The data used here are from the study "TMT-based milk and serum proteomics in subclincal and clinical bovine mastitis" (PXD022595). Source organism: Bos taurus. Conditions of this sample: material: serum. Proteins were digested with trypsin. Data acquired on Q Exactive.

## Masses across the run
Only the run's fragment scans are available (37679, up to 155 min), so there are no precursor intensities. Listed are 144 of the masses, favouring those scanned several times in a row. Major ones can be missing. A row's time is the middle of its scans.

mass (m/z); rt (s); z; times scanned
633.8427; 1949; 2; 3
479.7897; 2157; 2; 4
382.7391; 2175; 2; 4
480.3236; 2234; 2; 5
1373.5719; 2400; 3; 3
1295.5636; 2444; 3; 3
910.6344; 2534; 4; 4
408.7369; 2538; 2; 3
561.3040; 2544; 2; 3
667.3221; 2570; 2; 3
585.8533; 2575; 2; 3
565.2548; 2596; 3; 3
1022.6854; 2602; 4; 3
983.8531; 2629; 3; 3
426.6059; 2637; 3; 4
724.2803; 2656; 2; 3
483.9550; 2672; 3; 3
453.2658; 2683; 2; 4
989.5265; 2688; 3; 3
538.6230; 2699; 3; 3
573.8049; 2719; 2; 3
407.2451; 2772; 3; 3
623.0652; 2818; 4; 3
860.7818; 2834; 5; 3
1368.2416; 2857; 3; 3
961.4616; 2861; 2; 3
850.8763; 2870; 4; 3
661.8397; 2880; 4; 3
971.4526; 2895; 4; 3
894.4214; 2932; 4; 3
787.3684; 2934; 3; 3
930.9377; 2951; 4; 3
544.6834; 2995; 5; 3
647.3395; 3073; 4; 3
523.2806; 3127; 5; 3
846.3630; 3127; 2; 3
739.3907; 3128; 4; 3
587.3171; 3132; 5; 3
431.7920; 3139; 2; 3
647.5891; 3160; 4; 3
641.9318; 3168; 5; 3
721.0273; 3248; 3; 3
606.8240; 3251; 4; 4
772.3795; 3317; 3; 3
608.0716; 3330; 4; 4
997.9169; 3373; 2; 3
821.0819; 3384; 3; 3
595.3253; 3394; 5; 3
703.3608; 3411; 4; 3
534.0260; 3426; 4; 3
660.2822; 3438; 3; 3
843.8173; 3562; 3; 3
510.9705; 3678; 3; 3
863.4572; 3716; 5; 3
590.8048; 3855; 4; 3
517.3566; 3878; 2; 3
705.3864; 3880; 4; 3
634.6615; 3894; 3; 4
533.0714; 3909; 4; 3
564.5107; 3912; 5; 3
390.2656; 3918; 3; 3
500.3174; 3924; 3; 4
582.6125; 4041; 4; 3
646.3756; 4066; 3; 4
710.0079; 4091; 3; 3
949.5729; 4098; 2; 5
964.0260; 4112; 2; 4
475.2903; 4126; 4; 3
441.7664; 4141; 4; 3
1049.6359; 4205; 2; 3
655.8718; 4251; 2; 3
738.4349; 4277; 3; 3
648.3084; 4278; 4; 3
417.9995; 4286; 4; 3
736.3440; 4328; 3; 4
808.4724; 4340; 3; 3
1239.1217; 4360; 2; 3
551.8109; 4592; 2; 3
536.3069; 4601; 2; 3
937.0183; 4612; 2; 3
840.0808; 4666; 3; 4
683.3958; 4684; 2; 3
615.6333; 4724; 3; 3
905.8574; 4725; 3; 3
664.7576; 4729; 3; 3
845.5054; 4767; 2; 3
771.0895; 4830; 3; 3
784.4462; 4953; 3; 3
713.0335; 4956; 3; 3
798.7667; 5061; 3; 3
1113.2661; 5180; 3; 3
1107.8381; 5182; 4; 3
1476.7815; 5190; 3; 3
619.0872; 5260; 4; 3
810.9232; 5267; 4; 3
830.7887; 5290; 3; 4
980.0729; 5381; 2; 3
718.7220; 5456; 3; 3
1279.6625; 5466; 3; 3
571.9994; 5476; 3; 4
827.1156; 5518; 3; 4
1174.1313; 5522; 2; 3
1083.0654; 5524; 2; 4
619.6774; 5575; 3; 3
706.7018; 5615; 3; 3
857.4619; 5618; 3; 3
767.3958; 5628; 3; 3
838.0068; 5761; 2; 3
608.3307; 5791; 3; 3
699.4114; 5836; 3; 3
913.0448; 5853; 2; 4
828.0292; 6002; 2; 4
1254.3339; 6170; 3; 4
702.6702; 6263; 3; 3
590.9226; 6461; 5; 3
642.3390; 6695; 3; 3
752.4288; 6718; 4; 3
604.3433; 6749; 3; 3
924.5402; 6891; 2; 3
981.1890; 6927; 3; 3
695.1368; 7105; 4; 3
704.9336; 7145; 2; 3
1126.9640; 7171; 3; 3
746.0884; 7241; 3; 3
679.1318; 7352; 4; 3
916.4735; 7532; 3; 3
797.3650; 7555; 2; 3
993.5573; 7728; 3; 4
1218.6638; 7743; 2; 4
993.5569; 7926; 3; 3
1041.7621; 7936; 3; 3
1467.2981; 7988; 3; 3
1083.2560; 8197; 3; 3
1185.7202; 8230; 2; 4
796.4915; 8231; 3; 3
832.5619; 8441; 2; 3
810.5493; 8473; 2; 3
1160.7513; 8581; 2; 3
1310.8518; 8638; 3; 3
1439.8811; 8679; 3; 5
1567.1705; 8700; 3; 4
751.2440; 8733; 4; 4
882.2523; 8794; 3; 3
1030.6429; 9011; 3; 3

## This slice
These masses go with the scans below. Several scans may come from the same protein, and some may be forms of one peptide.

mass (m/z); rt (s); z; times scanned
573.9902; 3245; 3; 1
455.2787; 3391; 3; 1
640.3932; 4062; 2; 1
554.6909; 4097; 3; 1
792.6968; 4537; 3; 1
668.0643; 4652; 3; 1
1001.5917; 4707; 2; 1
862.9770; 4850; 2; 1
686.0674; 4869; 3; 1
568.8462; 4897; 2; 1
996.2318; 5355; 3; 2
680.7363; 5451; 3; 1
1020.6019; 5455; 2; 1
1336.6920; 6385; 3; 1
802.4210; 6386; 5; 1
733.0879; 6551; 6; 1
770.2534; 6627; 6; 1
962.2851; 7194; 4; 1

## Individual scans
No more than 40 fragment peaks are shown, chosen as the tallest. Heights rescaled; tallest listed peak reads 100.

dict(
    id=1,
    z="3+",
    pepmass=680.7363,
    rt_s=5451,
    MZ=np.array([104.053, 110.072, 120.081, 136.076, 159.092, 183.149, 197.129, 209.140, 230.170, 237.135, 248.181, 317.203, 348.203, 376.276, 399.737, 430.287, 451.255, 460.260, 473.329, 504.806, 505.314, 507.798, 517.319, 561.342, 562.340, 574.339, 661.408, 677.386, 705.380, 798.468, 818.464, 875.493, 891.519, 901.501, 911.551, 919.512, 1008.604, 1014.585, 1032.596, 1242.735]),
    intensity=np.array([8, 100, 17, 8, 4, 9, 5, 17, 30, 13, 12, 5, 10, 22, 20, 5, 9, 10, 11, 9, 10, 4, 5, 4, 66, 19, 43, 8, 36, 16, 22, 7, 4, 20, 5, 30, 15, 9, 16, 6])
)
First choice: (tmt)-SLSGMLTLPLHVGEK(tmt)
Match confidence: secure, 99%
Not ruled out: n/a
From: Protein HP-20 homolog (Q2KIT0)
Fragment ions: y(1) 376.276, y(2) 505.314, y(3) 562.340, y(4) 661.408, y(5) 798.468, y(5)(2+) 399.737, y(6) 911.551, y(7) 1008.604, y(7)(2+) 504.806, y(8)(2+) 561.342, b(1) 317.203, b(2) 430.287, b(3) 517.319, b(4) 574.339, b(5) 705.380, b(6) 818.464, b(7) 919.512, b(8) 1032.596, b(10) 1242.735, b(7)-H2O 901.501, b(8)-H2O 1014.585, a(5) 677.386, a(7) 891.519, internal HV-CO 209.140, internal HV 237.135, internal PLH 348.203, immonium M 104.053, immonium H 110.072, intact tag 230.170

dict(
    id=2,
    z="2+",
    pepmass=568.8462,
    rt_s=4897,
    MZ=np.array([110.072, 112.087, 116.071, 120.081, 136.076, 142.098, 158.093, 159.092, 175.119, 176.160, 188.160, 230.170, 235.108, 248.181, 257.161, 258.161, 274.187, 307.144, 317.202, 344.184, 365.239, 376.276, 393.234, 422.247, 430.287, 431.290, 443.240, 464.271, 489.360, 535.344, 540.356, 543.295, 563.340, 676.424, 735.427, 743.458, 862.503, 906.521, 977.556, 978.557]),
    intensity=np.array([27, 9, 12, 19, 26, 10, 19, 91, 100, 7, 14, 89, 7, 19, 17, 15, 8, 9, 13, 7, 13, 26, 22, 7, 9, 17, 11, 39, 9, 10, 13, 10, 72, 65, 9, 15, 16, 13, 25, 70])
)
First choice: (tmt)-YAVERLR at M+1
Match confidence: probable, 90%
Not ruled out: n/a
From: Transmembrane protein 198 (TMEM198, Q08E36)
Fragment ions: y(1) 175.119, y(6) 743.458, b(1) 393.234, b(2) 464.271, b(3) 563.340, y(1)-NH3 158.093, a(1) 365.239, a(3) 535.344, immonium R-NH3 112.087, immonium Y 136.076, intact tag 230.170

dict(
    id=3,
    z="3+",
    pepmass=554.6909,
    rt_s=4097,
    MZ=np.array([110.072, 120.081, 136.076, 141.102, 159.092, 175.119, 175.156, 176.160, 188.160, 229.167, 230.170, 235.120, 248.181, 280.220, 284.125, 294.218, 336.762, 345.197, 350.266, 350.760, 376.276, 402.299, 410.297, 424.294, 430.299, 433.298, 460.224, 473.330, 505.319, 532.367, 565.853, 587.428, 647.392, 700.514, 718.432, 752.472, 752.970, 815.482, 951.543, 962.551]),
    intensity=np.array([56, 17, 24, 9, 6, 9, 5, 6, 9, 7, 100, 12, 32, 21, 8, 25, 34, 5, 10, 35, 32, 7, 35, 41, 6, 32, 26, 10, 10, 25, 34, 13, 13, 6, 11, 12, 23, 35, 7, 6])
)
First choice: (tmt)-K(tmt)IFPADVGK(tmt)
Match confidence: secure, 99%
Not ruled out: n/a
From: Sushi domain-containing protein (LOC519737, A0A3Q1LSC6)
Fragment ions: y(1) 376.276, y(2) 433.298, y(3) 532.367, y(4) 647.392, y(5) 718.432, y(6) 815.482, y(7) 962.551, b(1) 587.428, b(1)(2+) 294.218, b(2) 700.514, b(2)(2+) 350.760, b(3)(2+) 424.294, b(6)(2+) 565.853, internal PAD 284.125, immonium F 120.081, intact tag 230.170

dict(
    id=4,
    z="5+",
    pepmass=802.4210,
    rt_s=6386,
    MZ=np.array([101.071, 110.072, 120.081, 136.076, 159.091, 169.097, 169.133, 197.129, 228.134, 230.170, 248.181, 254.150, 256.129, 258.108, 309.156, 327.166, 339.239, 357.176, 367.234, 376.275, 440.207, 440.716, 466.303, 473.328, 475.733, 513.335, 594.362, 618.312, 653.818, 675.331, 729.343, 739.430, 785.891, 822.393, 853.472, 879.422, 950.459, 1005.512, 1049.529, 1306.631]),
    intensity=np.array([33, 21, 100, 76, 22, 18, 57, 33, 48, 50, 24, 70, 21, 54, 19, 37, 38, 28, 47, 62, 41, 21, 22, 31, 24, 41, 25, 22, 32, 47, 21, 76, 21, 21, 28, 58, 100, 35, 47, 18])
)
First choice: (tmt)-EC(cam)VGFGAVQEVPVGLVQPASAILYDYYNPEHK(tmt)
Match confidence: probable, 90%
Not ruled out: n/a
From: Complement C4 (C4, P01030)
Fragment ions: y(1) 376.275, y(2) 513.335, y(4) 739.430, y(5) 853.472, y(9)(2+) 729.343, y(10)(2+) 785.891, y(15)(2+) 1005.512, b(3) 618.312, b(4) 675.331, b(6) 879.422, b(7) 950.459, b(8) 1049.529, b(10) 1306.631, internal PA 169.097, internal VP-CO 169.133, internal VP 197.129, internal VQ 228.134, internal PVG 254.150, internal PAS 256.129, internal QE 258.108, internal PASA 327.166, internal VQE 357.176, internal PVGL 367.234, internal PVGLV 466.303, internal PVGLVQ 594.362, immonium Q 101.071, immonium H 110.072, immonium F 120.081, immonium Y 136.076, intact tag 230.170

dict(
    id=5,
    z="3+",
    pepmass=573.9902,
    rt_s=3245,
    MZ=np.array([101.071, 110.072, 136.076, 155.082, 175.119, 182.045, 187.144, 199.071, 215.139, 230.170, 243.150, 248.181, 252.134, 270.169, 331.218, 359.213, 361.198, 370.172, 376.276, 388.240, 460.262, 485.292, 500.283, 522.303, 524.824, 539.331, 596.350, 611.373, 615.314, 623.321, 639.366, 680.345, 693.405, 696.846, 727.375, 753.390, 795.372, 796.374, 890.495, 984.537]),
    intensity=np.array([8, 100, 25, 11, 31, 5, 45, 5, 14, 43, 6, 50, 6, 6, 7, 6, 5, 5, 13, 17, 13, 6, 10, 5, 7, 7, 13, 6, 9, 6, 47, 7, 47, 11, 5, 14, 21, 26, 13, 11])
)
First choice: (tmt)-TGPPGPPGHPGPPGIR
Match confidence: secure, 99%
Not ruled out: n/a
From: Protein HP-20 homolog (Q2KIT0)
Fragment ions: y(1) 175.119, y(5) 539.331, y(5)(2+) 270.169, y(6) 596.350, y(7) 693.405, y(10) 984.537, b(1) 331.218, b(2) 388.240, b(3) 485.292, b(5) 639.366, b(8) 890.495, y(5)-NH3 522.303, a(5) 611.373, internal GP 155.082, internal GPP 252.134, immonium H 110.072, intact tag 230.170

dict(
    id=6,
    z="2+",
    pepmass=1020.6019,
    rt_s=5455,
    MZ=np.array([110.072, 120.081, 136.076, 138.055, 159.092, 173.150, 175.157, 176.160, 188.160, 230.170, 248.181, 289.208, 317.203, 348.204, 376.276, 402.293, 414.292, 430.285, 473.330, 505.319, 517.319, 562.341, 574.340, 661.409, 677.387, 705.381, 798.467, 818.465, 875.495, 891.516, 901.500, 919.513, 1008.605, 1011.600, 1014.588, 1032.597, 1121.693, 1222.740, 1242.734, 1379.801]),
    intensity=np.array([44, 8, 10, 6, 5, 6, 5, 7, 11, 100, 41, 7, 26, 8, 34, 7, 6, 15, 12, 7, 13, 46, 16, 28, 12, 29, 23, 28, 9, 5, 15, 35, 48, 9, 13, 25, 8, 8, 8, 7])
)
Same neutral mass as scan 1, in a different charge state and at about the same time. Shared peaks include that scan's b(8), b(10), y(1), y(2), y(3), y(4), y(5) and y(7).
First choice: (tmt)-SLSGMLTLPLHVGEK(tmt)
Match confidence: secure, 99%
Not ruled out: n/a
From: Protein HP-20 homolog (Q2KIT0)
Fragment ions: y(1) 376.276, y(2) 505.319, y(3) 562.341, y(4) 661.409, y(5) 798.467, y(7) 1008.605, y(8) 1121.693, y(9) 1222.740, b(1) 317.203, b(2) 430.285, b(3) 517.319, b(4) 574.340, b(5) 705.381, b(6) 818.465, b(7) 919.513, b(8) 1032.597, b(10) 1242.734, b(11) 1379.801, b(7)-H2O 901.500, b(8)-H2O 1014.588, a(1) 289.208, a(2) 402.293, a(5) 677.387, a(7) 891.516, precursor-H2O(2+) 1011.600, internal PLH 348.204, immonium H 110.072, intact tag 230.170

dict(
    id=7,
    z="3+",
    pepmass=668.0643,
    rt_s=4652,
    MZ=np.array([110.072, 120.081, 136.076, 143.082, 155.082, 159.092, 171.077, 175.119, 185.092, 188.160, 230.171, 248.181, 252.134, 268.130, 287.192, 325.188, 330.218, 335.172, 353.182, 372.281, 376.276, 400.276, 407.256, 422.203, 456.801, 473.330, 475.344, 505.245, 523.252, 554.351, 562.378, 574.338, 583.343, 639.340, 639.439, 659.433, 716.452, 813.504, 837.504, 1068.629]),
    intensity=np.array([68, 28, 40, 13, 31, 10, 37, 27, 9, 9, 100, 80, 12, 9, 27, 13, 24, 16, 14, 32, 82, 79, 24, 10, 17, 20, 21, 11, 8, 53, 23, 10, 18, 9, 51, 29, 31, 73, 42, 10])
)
First choice: (tmt)-GIPGLP(ox)GPPGTPGPSVK(tmt)
Match confidence: favoured, 70%
Not ruled out: anything else [outside chance, 30%]
From: Protein HP-20 homolog (Q2KIT0), if the peptide is right
Fragment ions: y(1) 376.276, y(2) 475.344, y(3) 562.378, y(4) 659.433, y(4)(2+) 330.218, y(5) 716.452, y(6) 813.504, y(6)(2+) 407.256, y(9) 1068.629, y(10)(2+) 583.343, b(1) 287.192, b(2) 400.276, b(4) 554.351, b(7) 837.504, y(10)-H2O(2+) 574.338, a(2) 372.281, internal P(ox)G-CO 143.082, internal PG 155.082, internal P(ox)G 171.077, internal PS 185.092, internal GPP 252.134, internal P(ox)GP 268.130, internal PPGT 353.182, internal P(ox)GPPG 422.203, internal P(ox)GPPGT 523.252, intact tag 230.171

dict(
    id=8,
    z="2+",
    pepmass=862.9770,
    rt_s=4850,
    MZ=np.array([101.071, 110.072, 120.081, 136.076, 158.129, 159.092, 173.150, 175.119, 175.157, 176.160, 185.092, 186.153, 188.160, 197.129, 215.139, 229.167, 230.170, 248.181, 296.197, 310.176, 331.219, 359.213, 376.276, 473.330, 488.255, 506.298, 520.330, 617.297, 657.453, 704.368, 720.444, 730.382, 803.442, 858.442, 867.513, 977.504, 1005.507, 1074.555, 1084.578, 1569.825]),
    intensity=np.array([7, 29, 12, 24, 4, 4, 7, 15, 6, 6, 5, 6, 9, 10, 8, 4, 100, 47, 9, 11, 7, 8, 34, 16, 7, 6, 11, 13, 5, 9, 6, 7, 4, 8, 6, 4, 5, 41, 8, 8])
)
First choice: (tmt)-EEELQFSLGSK(tmt)
Match confidence: secure, 99%
Not ruled out: n/a
From: Complement C4 (C4, P01030)
Fragment ions: y(1) 376.276, y(3) 520.330, y(5) 720.444, y(6) 867.513, b(1) 359.213, b(2) 488.255, b(3) 617.297, b(4) 730.382, b(5) 858.442, b(6) 1005.507, a(1) 331.219, immonium Q 101.071, immonium F 120.081, intact tag 230.170

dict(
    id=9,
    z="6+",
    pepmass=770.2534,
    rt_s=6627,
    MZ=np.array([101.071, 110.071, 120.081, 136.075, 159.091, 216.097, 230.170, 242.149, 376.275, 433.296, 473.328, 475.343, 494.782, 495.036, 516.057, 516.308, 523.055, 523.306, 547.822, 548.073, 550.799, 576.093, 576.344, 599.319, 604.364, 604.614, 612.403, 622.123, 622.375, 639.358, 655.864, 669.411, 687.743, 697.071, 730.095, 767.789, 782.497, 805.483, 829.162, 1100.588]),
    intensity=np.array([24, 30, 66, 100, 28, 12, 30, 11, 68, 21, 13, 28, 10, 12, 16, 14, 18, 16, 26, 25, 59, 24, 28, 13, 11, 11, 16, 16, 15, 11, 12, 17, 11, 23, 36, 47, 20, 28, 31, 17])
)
First choice: (tmt)-FK(tmt)DLGEEN(deam)FK(tmt)ALVLIAFAQYLQQC(cam)PFEDHVK(tmt) at M+1
Match confidence: outside chance, 30%
Not ruled out: (tmt)-FK(tmt)DLGEENFK(tmt)ALVLIAFAQYLQQC(cam)PFEDHVK(tmt) at M+2 [outside chance, 10%]; (tmt)-FK(tmt)DLGEENFK(tmt)ALVLIAFAQYLQ(deam)QC(cam)PFEDHVK(tmt) at M+1 [outside chance, 5%]; (tmt)-FK(tmt)DLGEENFK(tmt)ALVLIAFAQ(deam)YLQQC(cam)PFEDHVK(tmt) at M+1 [outside chance, 5%]; anything else [uncertain, 50%]
Deamidation and a 13C precursor both add about 1 Da.
From: Albumin (ALB, P02768, Homo sapiens), a common contaminant, if the peptide is right
Fragment ions, taking the likeliest candidate: y(1) 376.275, y(2) 475.343, y(3) 612.403, y(7) 1100.588, y(7)(2+) 550.799, b(7)(2+) 639.358, immonium Q 101.071, immonium H 110.071, immonium F 120.081, immonium Y 136.075, intact tag 230.170

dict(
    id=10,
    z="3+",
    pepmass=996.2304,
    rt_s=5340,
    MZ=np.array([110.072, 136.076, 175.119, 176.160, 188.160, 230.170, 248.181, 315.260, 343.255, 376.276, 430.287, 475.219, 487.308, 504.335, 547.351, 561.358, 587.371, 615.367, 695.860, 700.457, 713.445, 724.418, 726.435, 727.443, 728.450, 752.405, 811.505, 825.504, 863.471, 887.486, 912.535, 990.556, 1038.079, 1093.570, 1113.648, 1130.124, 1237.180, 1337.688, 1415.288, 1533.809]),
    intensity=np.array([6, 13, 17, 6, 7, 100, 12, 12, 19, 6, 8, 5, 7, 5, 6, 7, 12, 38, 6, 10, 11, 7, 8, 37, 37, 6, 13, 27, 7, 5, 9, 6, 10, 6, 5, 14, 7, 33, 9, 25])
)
First choice: (tmt)-LSGQLPSPSK(tmt)PVPFTEVLYNAQR
Match confidence: secure, 99%
Not ruled out: n/a
From: Protein HP-20 homolog (Q2KIT0)
Fragment ions: y(1) 175.119, y(7) 863.471, y(9) 1093.570, y(11) 1337.688, y(13) 1533.809, y(16)(2+) 1038.079, y(18)(2+) 1130.124, b(1) 343.255, b(2) 430.287, b(3) 487.308, b(4) 615.367, b(5) 728.450, b(6) 825.504, b(7) 912.535, b(10)(2+) 727.443, a(1) 315.260, a(4) 587.371, a(5) 700.457, precursor-NH3(3+) 990.556, internal PFTE 475.219, internal PSPSK(tmt) 726.435, immonium Y 136.076, intact tag 230.170

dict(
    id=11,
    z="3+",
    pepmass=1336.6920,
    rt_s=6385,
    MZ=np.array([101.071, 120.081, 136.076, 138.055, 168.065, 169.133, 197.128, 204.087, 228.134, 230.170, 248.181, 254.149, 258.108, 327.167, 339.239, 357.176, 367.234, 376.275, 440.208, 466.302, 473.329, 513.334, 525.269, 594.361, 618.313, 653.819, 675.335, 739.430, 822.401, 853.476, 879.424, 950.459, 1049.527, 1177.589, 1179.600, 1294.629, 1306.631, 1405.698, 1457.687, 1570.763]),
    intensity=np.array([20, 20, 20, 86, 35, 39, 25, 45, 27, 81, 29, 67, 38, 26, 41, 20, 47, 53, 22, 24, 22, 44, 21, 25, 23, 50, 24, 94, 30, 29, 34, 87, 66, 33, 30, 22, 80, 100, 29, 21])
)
Same neutral mass as scan 4, in a different charge state and at about the same time. Recurring here: scan 4's b(6), b(7), b(8), b(10), y(1), y(2), y(4) and y(5).
First choice: (tmt)-EC(cam)VGFGAVQEVPVGLVQPASAILYDYYNPEHK(tmt)
Match confidence: secure, 99%
Not ruled out: n/a
From: Complement C4 (C4, P01030)
Fragment ions: y(1) 376.275, y(2) 513.334, y(4) 739.430, y(5) 853.476, y(7) 1179.600, y(8) 1294.629, y(9) 1457.687, y(10) 1570.763, b(3) 618.313, b(4) 675.335, b(5) 822.401, b(6) 879.424, b(7) 950.459, b(8) 1049.527, b(9) 1177.589, b(10) 1306.631, b(11) 1405.698, internal VP-CO 169.133, internal VP 197.128, internal VQ 228.134, internal PVG 254.149, internal QE 258.108, internal PASA 327.167, internal VQE 357.176, internal PVGL 367.234, internal PVGLV 466.302, internal PVGLVQ 594.361, immonium Q 101.071, immonium F 120.081, immonium Y 136.076, intact tag 230.170

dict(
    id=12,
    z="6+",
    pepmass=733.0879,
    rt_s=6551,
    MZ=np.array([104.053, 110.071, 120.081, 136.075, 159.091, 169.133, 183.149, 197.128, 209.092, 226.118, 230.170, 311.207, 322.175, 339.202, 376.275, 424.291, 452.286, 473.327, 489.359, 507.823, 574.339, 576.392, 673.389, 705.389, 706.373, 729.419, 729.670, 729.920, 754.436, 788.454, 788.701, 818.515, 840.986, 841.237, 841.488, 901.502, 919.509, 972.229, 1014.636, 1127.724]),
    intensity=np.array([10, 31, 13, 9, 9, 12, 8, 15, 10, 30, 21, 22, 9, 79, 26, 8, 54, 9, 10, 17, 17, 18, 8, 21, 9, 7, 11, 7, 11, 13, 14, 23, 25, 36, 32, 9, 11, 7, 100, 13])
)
First choice: (tmt)-SLSGMLTLPLHVGEK(tmt)VWLEAK(tmt)VETEK(tmt)PEQAR at M+1
Match confidence: outside chance, 35%
Not ruled out: (tmt)-SLSGMLTLPLHVGEK(tmt)VWLEAK(tmt)VETEK(tmt)PEQ(deam)AR [outside chance, 25%]; anything else [uncertain, 40%]
Deamidation and a 13C precursor both add about 1 Da.
From: Protein HP-20 homolog (Q2KIT0), if the peptide is right
Fragment ions, taking the likeliest candidate: y(19)(3+) 972.229, b(4) 574.339, b(5) 705.389, b(7) 919.509, b(7)-H2O 901.502, precursor-H2O(6+) 729.920, immonium M 104.053, immonium H 110.071, immonium W 159.091, intact tag 230.170

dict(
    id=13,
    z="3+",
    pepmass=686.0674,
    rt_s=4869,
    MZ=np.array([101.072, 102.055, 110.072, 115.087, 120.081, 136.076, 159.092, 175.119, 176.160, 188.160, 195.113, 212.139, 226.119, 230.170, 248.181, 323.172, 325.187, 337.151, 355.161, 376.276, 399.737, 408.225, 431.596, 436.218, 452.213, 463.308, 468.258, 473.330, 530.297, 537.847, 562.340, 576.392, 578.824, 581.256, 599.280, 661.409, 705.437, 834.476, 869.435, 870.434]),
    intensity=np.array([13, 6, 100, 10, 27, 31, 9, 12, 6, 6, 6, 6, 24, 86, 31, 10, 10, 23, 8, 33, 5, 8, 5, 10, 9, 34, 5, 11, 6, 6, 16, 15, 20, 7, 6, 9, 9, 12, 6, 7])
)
Compared with scan 6, the neutral mass is about 15.99 Da heavier. Shared peaks include that scan's y(1), y(3) and y(4).
First choice: (tmt)-SLSGM(ox)LTLPLHVGEK(tmt)
Match confidence: probable, 90%
Not ruled out: n/a
From: Protein HP-20 homolog (Q2KIT0)
Fragment ions: y(1) 376.276, y(3) 562.340, y(4) 661.409, y(5)(2+) 399.737, immonium E 102.055, immonium H 110.072, intact tag 230.170

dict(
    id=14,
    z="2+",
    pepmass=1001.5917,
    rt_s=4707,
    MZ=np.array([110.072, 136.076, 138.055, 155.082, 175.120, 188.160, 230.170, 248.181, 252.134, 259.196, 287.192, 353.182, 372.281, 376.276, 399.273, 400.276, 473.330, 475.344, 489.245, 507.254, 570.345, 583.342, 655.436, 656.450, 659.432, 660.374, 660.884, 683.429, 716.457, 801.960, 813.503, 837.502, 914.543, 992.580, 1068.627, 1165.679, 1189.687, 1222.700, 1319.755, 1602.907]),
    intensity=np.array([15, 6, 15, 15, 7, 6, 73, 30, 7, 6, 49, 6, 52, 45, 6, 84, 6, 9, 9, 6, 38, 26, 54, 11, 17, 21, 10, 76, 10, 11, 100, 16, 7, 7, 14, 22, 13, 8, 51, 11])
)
First choice: (tmt)-GIP(ox)GLPGPPGTPGPSVK(tmt)
Match confidence: favoured, 75%
Not ruled out: anything else [outside chance, 25%]
From: Protein HP-20 homolog (Q2KIT0), if the peptide is right
Fragment ions: y(1) 376.276, y(2) 475.344, y(4) 659.432, y(5) 716.457, y(6) 813.503, y(7) 914.543, y(9) 1068.627, y(10) 1165.679, y(10)(2+) 583.342, y(11) 1222.700, y(12) 1319.755, y(12)(2+) 660.374, y(15) 1602.907, y(15)(2+) 801.960, b(1) 287.192, b(2) 400.276, b(4) 570.345, b(5) 683.429, b(7) 837.502, b(11) 1189.687, a(1) 259.196, a(2) 372.281, a(5) 655.436, precursor-H2O(2+) 992.580, internal PG 155.082, internal PGP 252.134, internal PPGT 353.182, internal PGPPGT 507.254, intact tag 230.170

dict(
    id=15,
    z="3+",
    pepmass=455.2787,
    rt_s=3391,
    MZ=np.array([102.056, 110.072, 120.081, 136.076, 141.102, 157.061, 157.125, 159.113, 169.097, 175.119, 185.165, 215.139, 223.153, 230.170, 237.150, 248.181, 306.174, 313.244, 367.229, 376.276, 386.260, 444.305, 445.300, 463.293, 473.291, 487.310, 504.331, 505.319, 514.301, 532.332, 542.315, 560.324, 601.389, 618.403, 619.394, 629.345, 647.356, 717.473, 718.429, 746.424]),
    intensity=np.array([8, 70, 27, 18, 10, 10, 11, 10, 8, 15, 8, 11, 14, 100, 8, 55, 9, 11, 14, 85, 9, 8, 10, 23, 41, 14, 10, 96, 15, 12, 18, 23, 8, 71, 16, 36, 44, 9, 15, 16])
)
First choice: DK(tmt)SSVLEK(tmt)
Match confidence: secure, 99%
Not ruled out: n/a
From: Protein HP-20 homolog (Q2KIT0)
Fragment ions: y(1) 376.276, y(2) 505.319, y(3) 618.403, y(4) 717.473, b(2) 473.291, b(2)(2+) 237.150, b(3) 560.324, b(4) 647.356, b(5) 746.424, y(2)-H2O 487.310, b(3)-H2O 542.315, b(4)-H2O 629.345, a(2) 445.300, a(3) 532.332, a(5) 718.429, immonium E 102.056, intact tag 230.170

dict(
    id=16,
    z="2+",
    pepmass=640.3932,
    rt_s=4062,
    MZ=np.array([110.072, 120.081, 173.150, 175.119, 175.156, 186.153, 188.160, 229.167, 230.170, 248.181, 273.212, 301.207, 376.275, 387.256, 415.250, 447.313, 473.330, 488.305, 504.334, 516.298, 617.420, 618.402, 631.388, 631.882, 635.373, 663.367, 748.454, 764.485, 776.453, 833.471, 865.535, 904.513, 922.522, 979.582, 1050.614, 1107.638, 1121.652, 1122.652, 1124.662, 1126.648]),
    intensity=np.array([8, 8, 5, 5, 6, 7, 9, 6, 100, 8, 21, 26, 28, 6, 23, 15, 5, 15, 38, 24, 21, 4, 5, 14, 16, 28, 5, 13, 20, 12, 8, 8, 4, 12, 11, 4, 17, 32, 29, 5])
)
First choice: (tmt)-ANTFLGAK(tmt)
Match confidence: secure, 99%
Not ruled out: n/a
From: Complement C4 (C4, P01030)
Fragment ions: y(1) 376.275, y(2) 447.313, y(3) 504.334, y(4) 617.420, y(5) 764.485, y(6) 865.535, y(7) 979.582, b(1) 301.207, b(2) 415.250, b(3) 516.298, b(4) 663.367, b(5) 776.453, b(6) 833.471, b(7) 904.513, a(1) 273.212, a(2) 387.256, a(3) 488.305, a(4) 635.373, a(5) 748.454, precursor-H2O(2+) 631.388, precursor-NH3(2+) 631.882, immonium F 120.081, intact tag 230.170

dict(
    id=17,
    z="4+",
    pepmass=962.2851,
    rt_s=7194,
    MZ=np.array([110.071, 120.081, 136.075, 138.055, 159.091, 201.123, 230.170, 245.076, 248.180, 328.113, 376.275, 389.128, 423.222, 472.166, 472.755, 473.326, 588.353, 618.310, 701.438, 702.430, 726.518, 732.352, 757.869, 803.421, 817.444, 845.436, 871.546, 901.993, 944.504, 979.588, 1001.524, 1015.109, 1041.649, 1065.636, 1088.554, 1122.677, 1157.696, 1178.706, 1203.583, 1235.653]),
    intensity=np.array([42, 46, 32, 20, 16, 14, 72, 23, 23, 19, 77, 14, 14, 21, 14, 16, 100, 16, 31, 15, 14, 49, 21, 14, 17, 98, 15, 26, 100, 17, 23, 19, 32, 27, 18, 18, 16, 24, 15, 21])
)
First choice: (tmt)-EMQGGLVGSDETVALTAFVVIALHHGLAVLPDK(tmt)
Match confidence: secure, 99%
Not ruled out: n/a
From: Complement C4 (C4, P01030)
Fragment ions: y(1) 376.275, y(3) 588.353, y(4) 701.438, y(6) 871.546, y(8) 1041.649, y(9) 1178.706, y(16)(2+) 979.588, y(17)(2+) 1015.109, y(18)(2+) 1065.636, y(20)(2+) 1157.696, b(3) 618.310, b(5) 732.352, b(6) 845.436, b(7) 944.504, b(8) 1001.524, b(9) 1088.554, b(10) 1203.583, a(6) 817.444, internal TV 201.123, internal DE 245.076, internal GSDE 389.128, immonium H 110.071, immonium F 120.081, intact tag 230.170

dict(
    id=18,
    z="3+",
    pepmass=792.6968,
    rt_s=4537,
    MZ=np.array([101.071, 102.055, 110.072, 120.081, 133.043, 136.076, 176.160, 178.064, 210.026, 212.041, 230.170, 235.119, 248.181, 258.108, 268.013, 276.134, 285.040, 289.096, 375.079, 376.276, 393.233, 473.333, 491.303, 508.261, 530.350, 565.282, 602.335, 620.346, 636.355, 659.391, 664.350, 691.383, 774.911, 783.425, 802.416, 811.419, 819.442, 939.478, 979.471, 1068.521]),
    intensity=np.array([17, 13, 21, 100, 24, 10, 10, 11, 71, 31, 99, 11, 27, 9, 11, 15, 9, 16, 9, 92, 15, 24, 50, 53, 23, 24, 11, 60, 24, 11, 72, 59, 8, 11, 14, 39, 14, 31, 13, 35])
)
First choice: unknown

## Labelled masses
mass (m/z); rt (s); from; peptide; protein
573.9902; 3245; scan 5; (tmt)-TGPPGPPGHPGPPGIR; Protein HP-20 homolog (Q2KIT0)
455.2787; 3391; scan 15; DK(tmt)SSVLEK(tmt); Protein HP-20 homolog (Q2KIT0)
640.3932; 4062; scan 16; (tmt)-ANTFLGAK(tmt); C4
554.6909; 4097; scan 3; (tmt)-K(tmt)IFPADVGK(tmt); Sushi domain-containing protein (A0A3Q1LSC6)
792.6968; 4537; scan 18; unknown; -
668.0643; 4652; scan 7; (tmt)-GIPGLP(ox)GPPGTPGPSVK(tmt) (uncertain); Protein HP-20 homolog (Q2KIT0), if the peptide is right
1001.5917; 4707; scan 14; (tmt)-GIP(ox)GLPGPPGTPGPSVK(tmt) (uncertain); Protein HP-20 homolog (Q2KIT0), if the peptide is right
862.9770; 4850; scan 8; (tmt)-EEELQFSLGSK(tmt); C4
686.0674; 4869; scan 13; (tmt)-SLSGM(ox)LTLPLHVGEK(tmt); Protein HP-20 homolog (Q2KIT0)
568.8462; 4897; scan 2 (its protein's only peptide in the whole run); (tmt)-YAVERLR at M+1; TMEM198 (rests on one peptide)
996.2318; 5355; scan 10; (tmt)-LSGQLPSPSK(tmt)PVPFTEVLYNAQR; Protein HP-20 homolog (Q2KIT0)
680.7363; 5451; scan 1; (tmt)-SLSGMLTLPLHVGEK(tmt); Protein HP-20 homolog (Q2KIT0)
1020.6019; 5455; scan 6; (tmt)-SLSGMLTLPLHVGEK(tmt); Protein HP-20 homolog (Q2KIT0)
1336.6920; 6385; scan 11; (tmt)-EC(cam)VGFGAVQEVPVGLVQPASAILYDYYNPEHK(tmt); C4
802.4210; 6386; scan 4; (tmt)-EC(cam)VGFGAVQEVPVGLVQPASAILYDYYNPEHK(tmt); C4
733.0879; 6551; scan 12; (tmt)-SLSGMLTLPLHVGEK(tmt)VWLEAK(tmt)VETEK(tmt)PEQAR at M+1 (only a guess); Protein HP-20 homolog (Q2KIT0), if the peptide is right
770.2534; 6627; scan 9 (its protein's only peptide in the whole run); (tmt)-FK(tmt)DLGEEN(deam)FK(tmt)ALVLIAFAQYLQQC(cam)PFEDHVK(tmt) at M+1 (only a guess); ALB of Homo sapiens, a contaminant, if the peptide is right (rests on one peptide)
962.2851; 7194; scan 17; (tmt)-EMQGGLVGSDETVALTAFVVIALHHGLAVLPDK(tmt); C4

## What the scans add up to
- Scans 1, 5, 6, 10, 13 and 15: 4 peptides of Protein HP-20 homolog (Q2KIT0). These scans cover residues 24-39, 75-97, 134-141 and 151-165 of its 191 residues. Scans 7, 12 and 14 may belong here too.
- Scans 4, 8, 11, 16 and 17: 4 peptides of Complement C4 (C4, P01030). These scans cover residues 1125-1157, 1172-1179, 1352-1362 and 1531-1562 of its 1741 residues.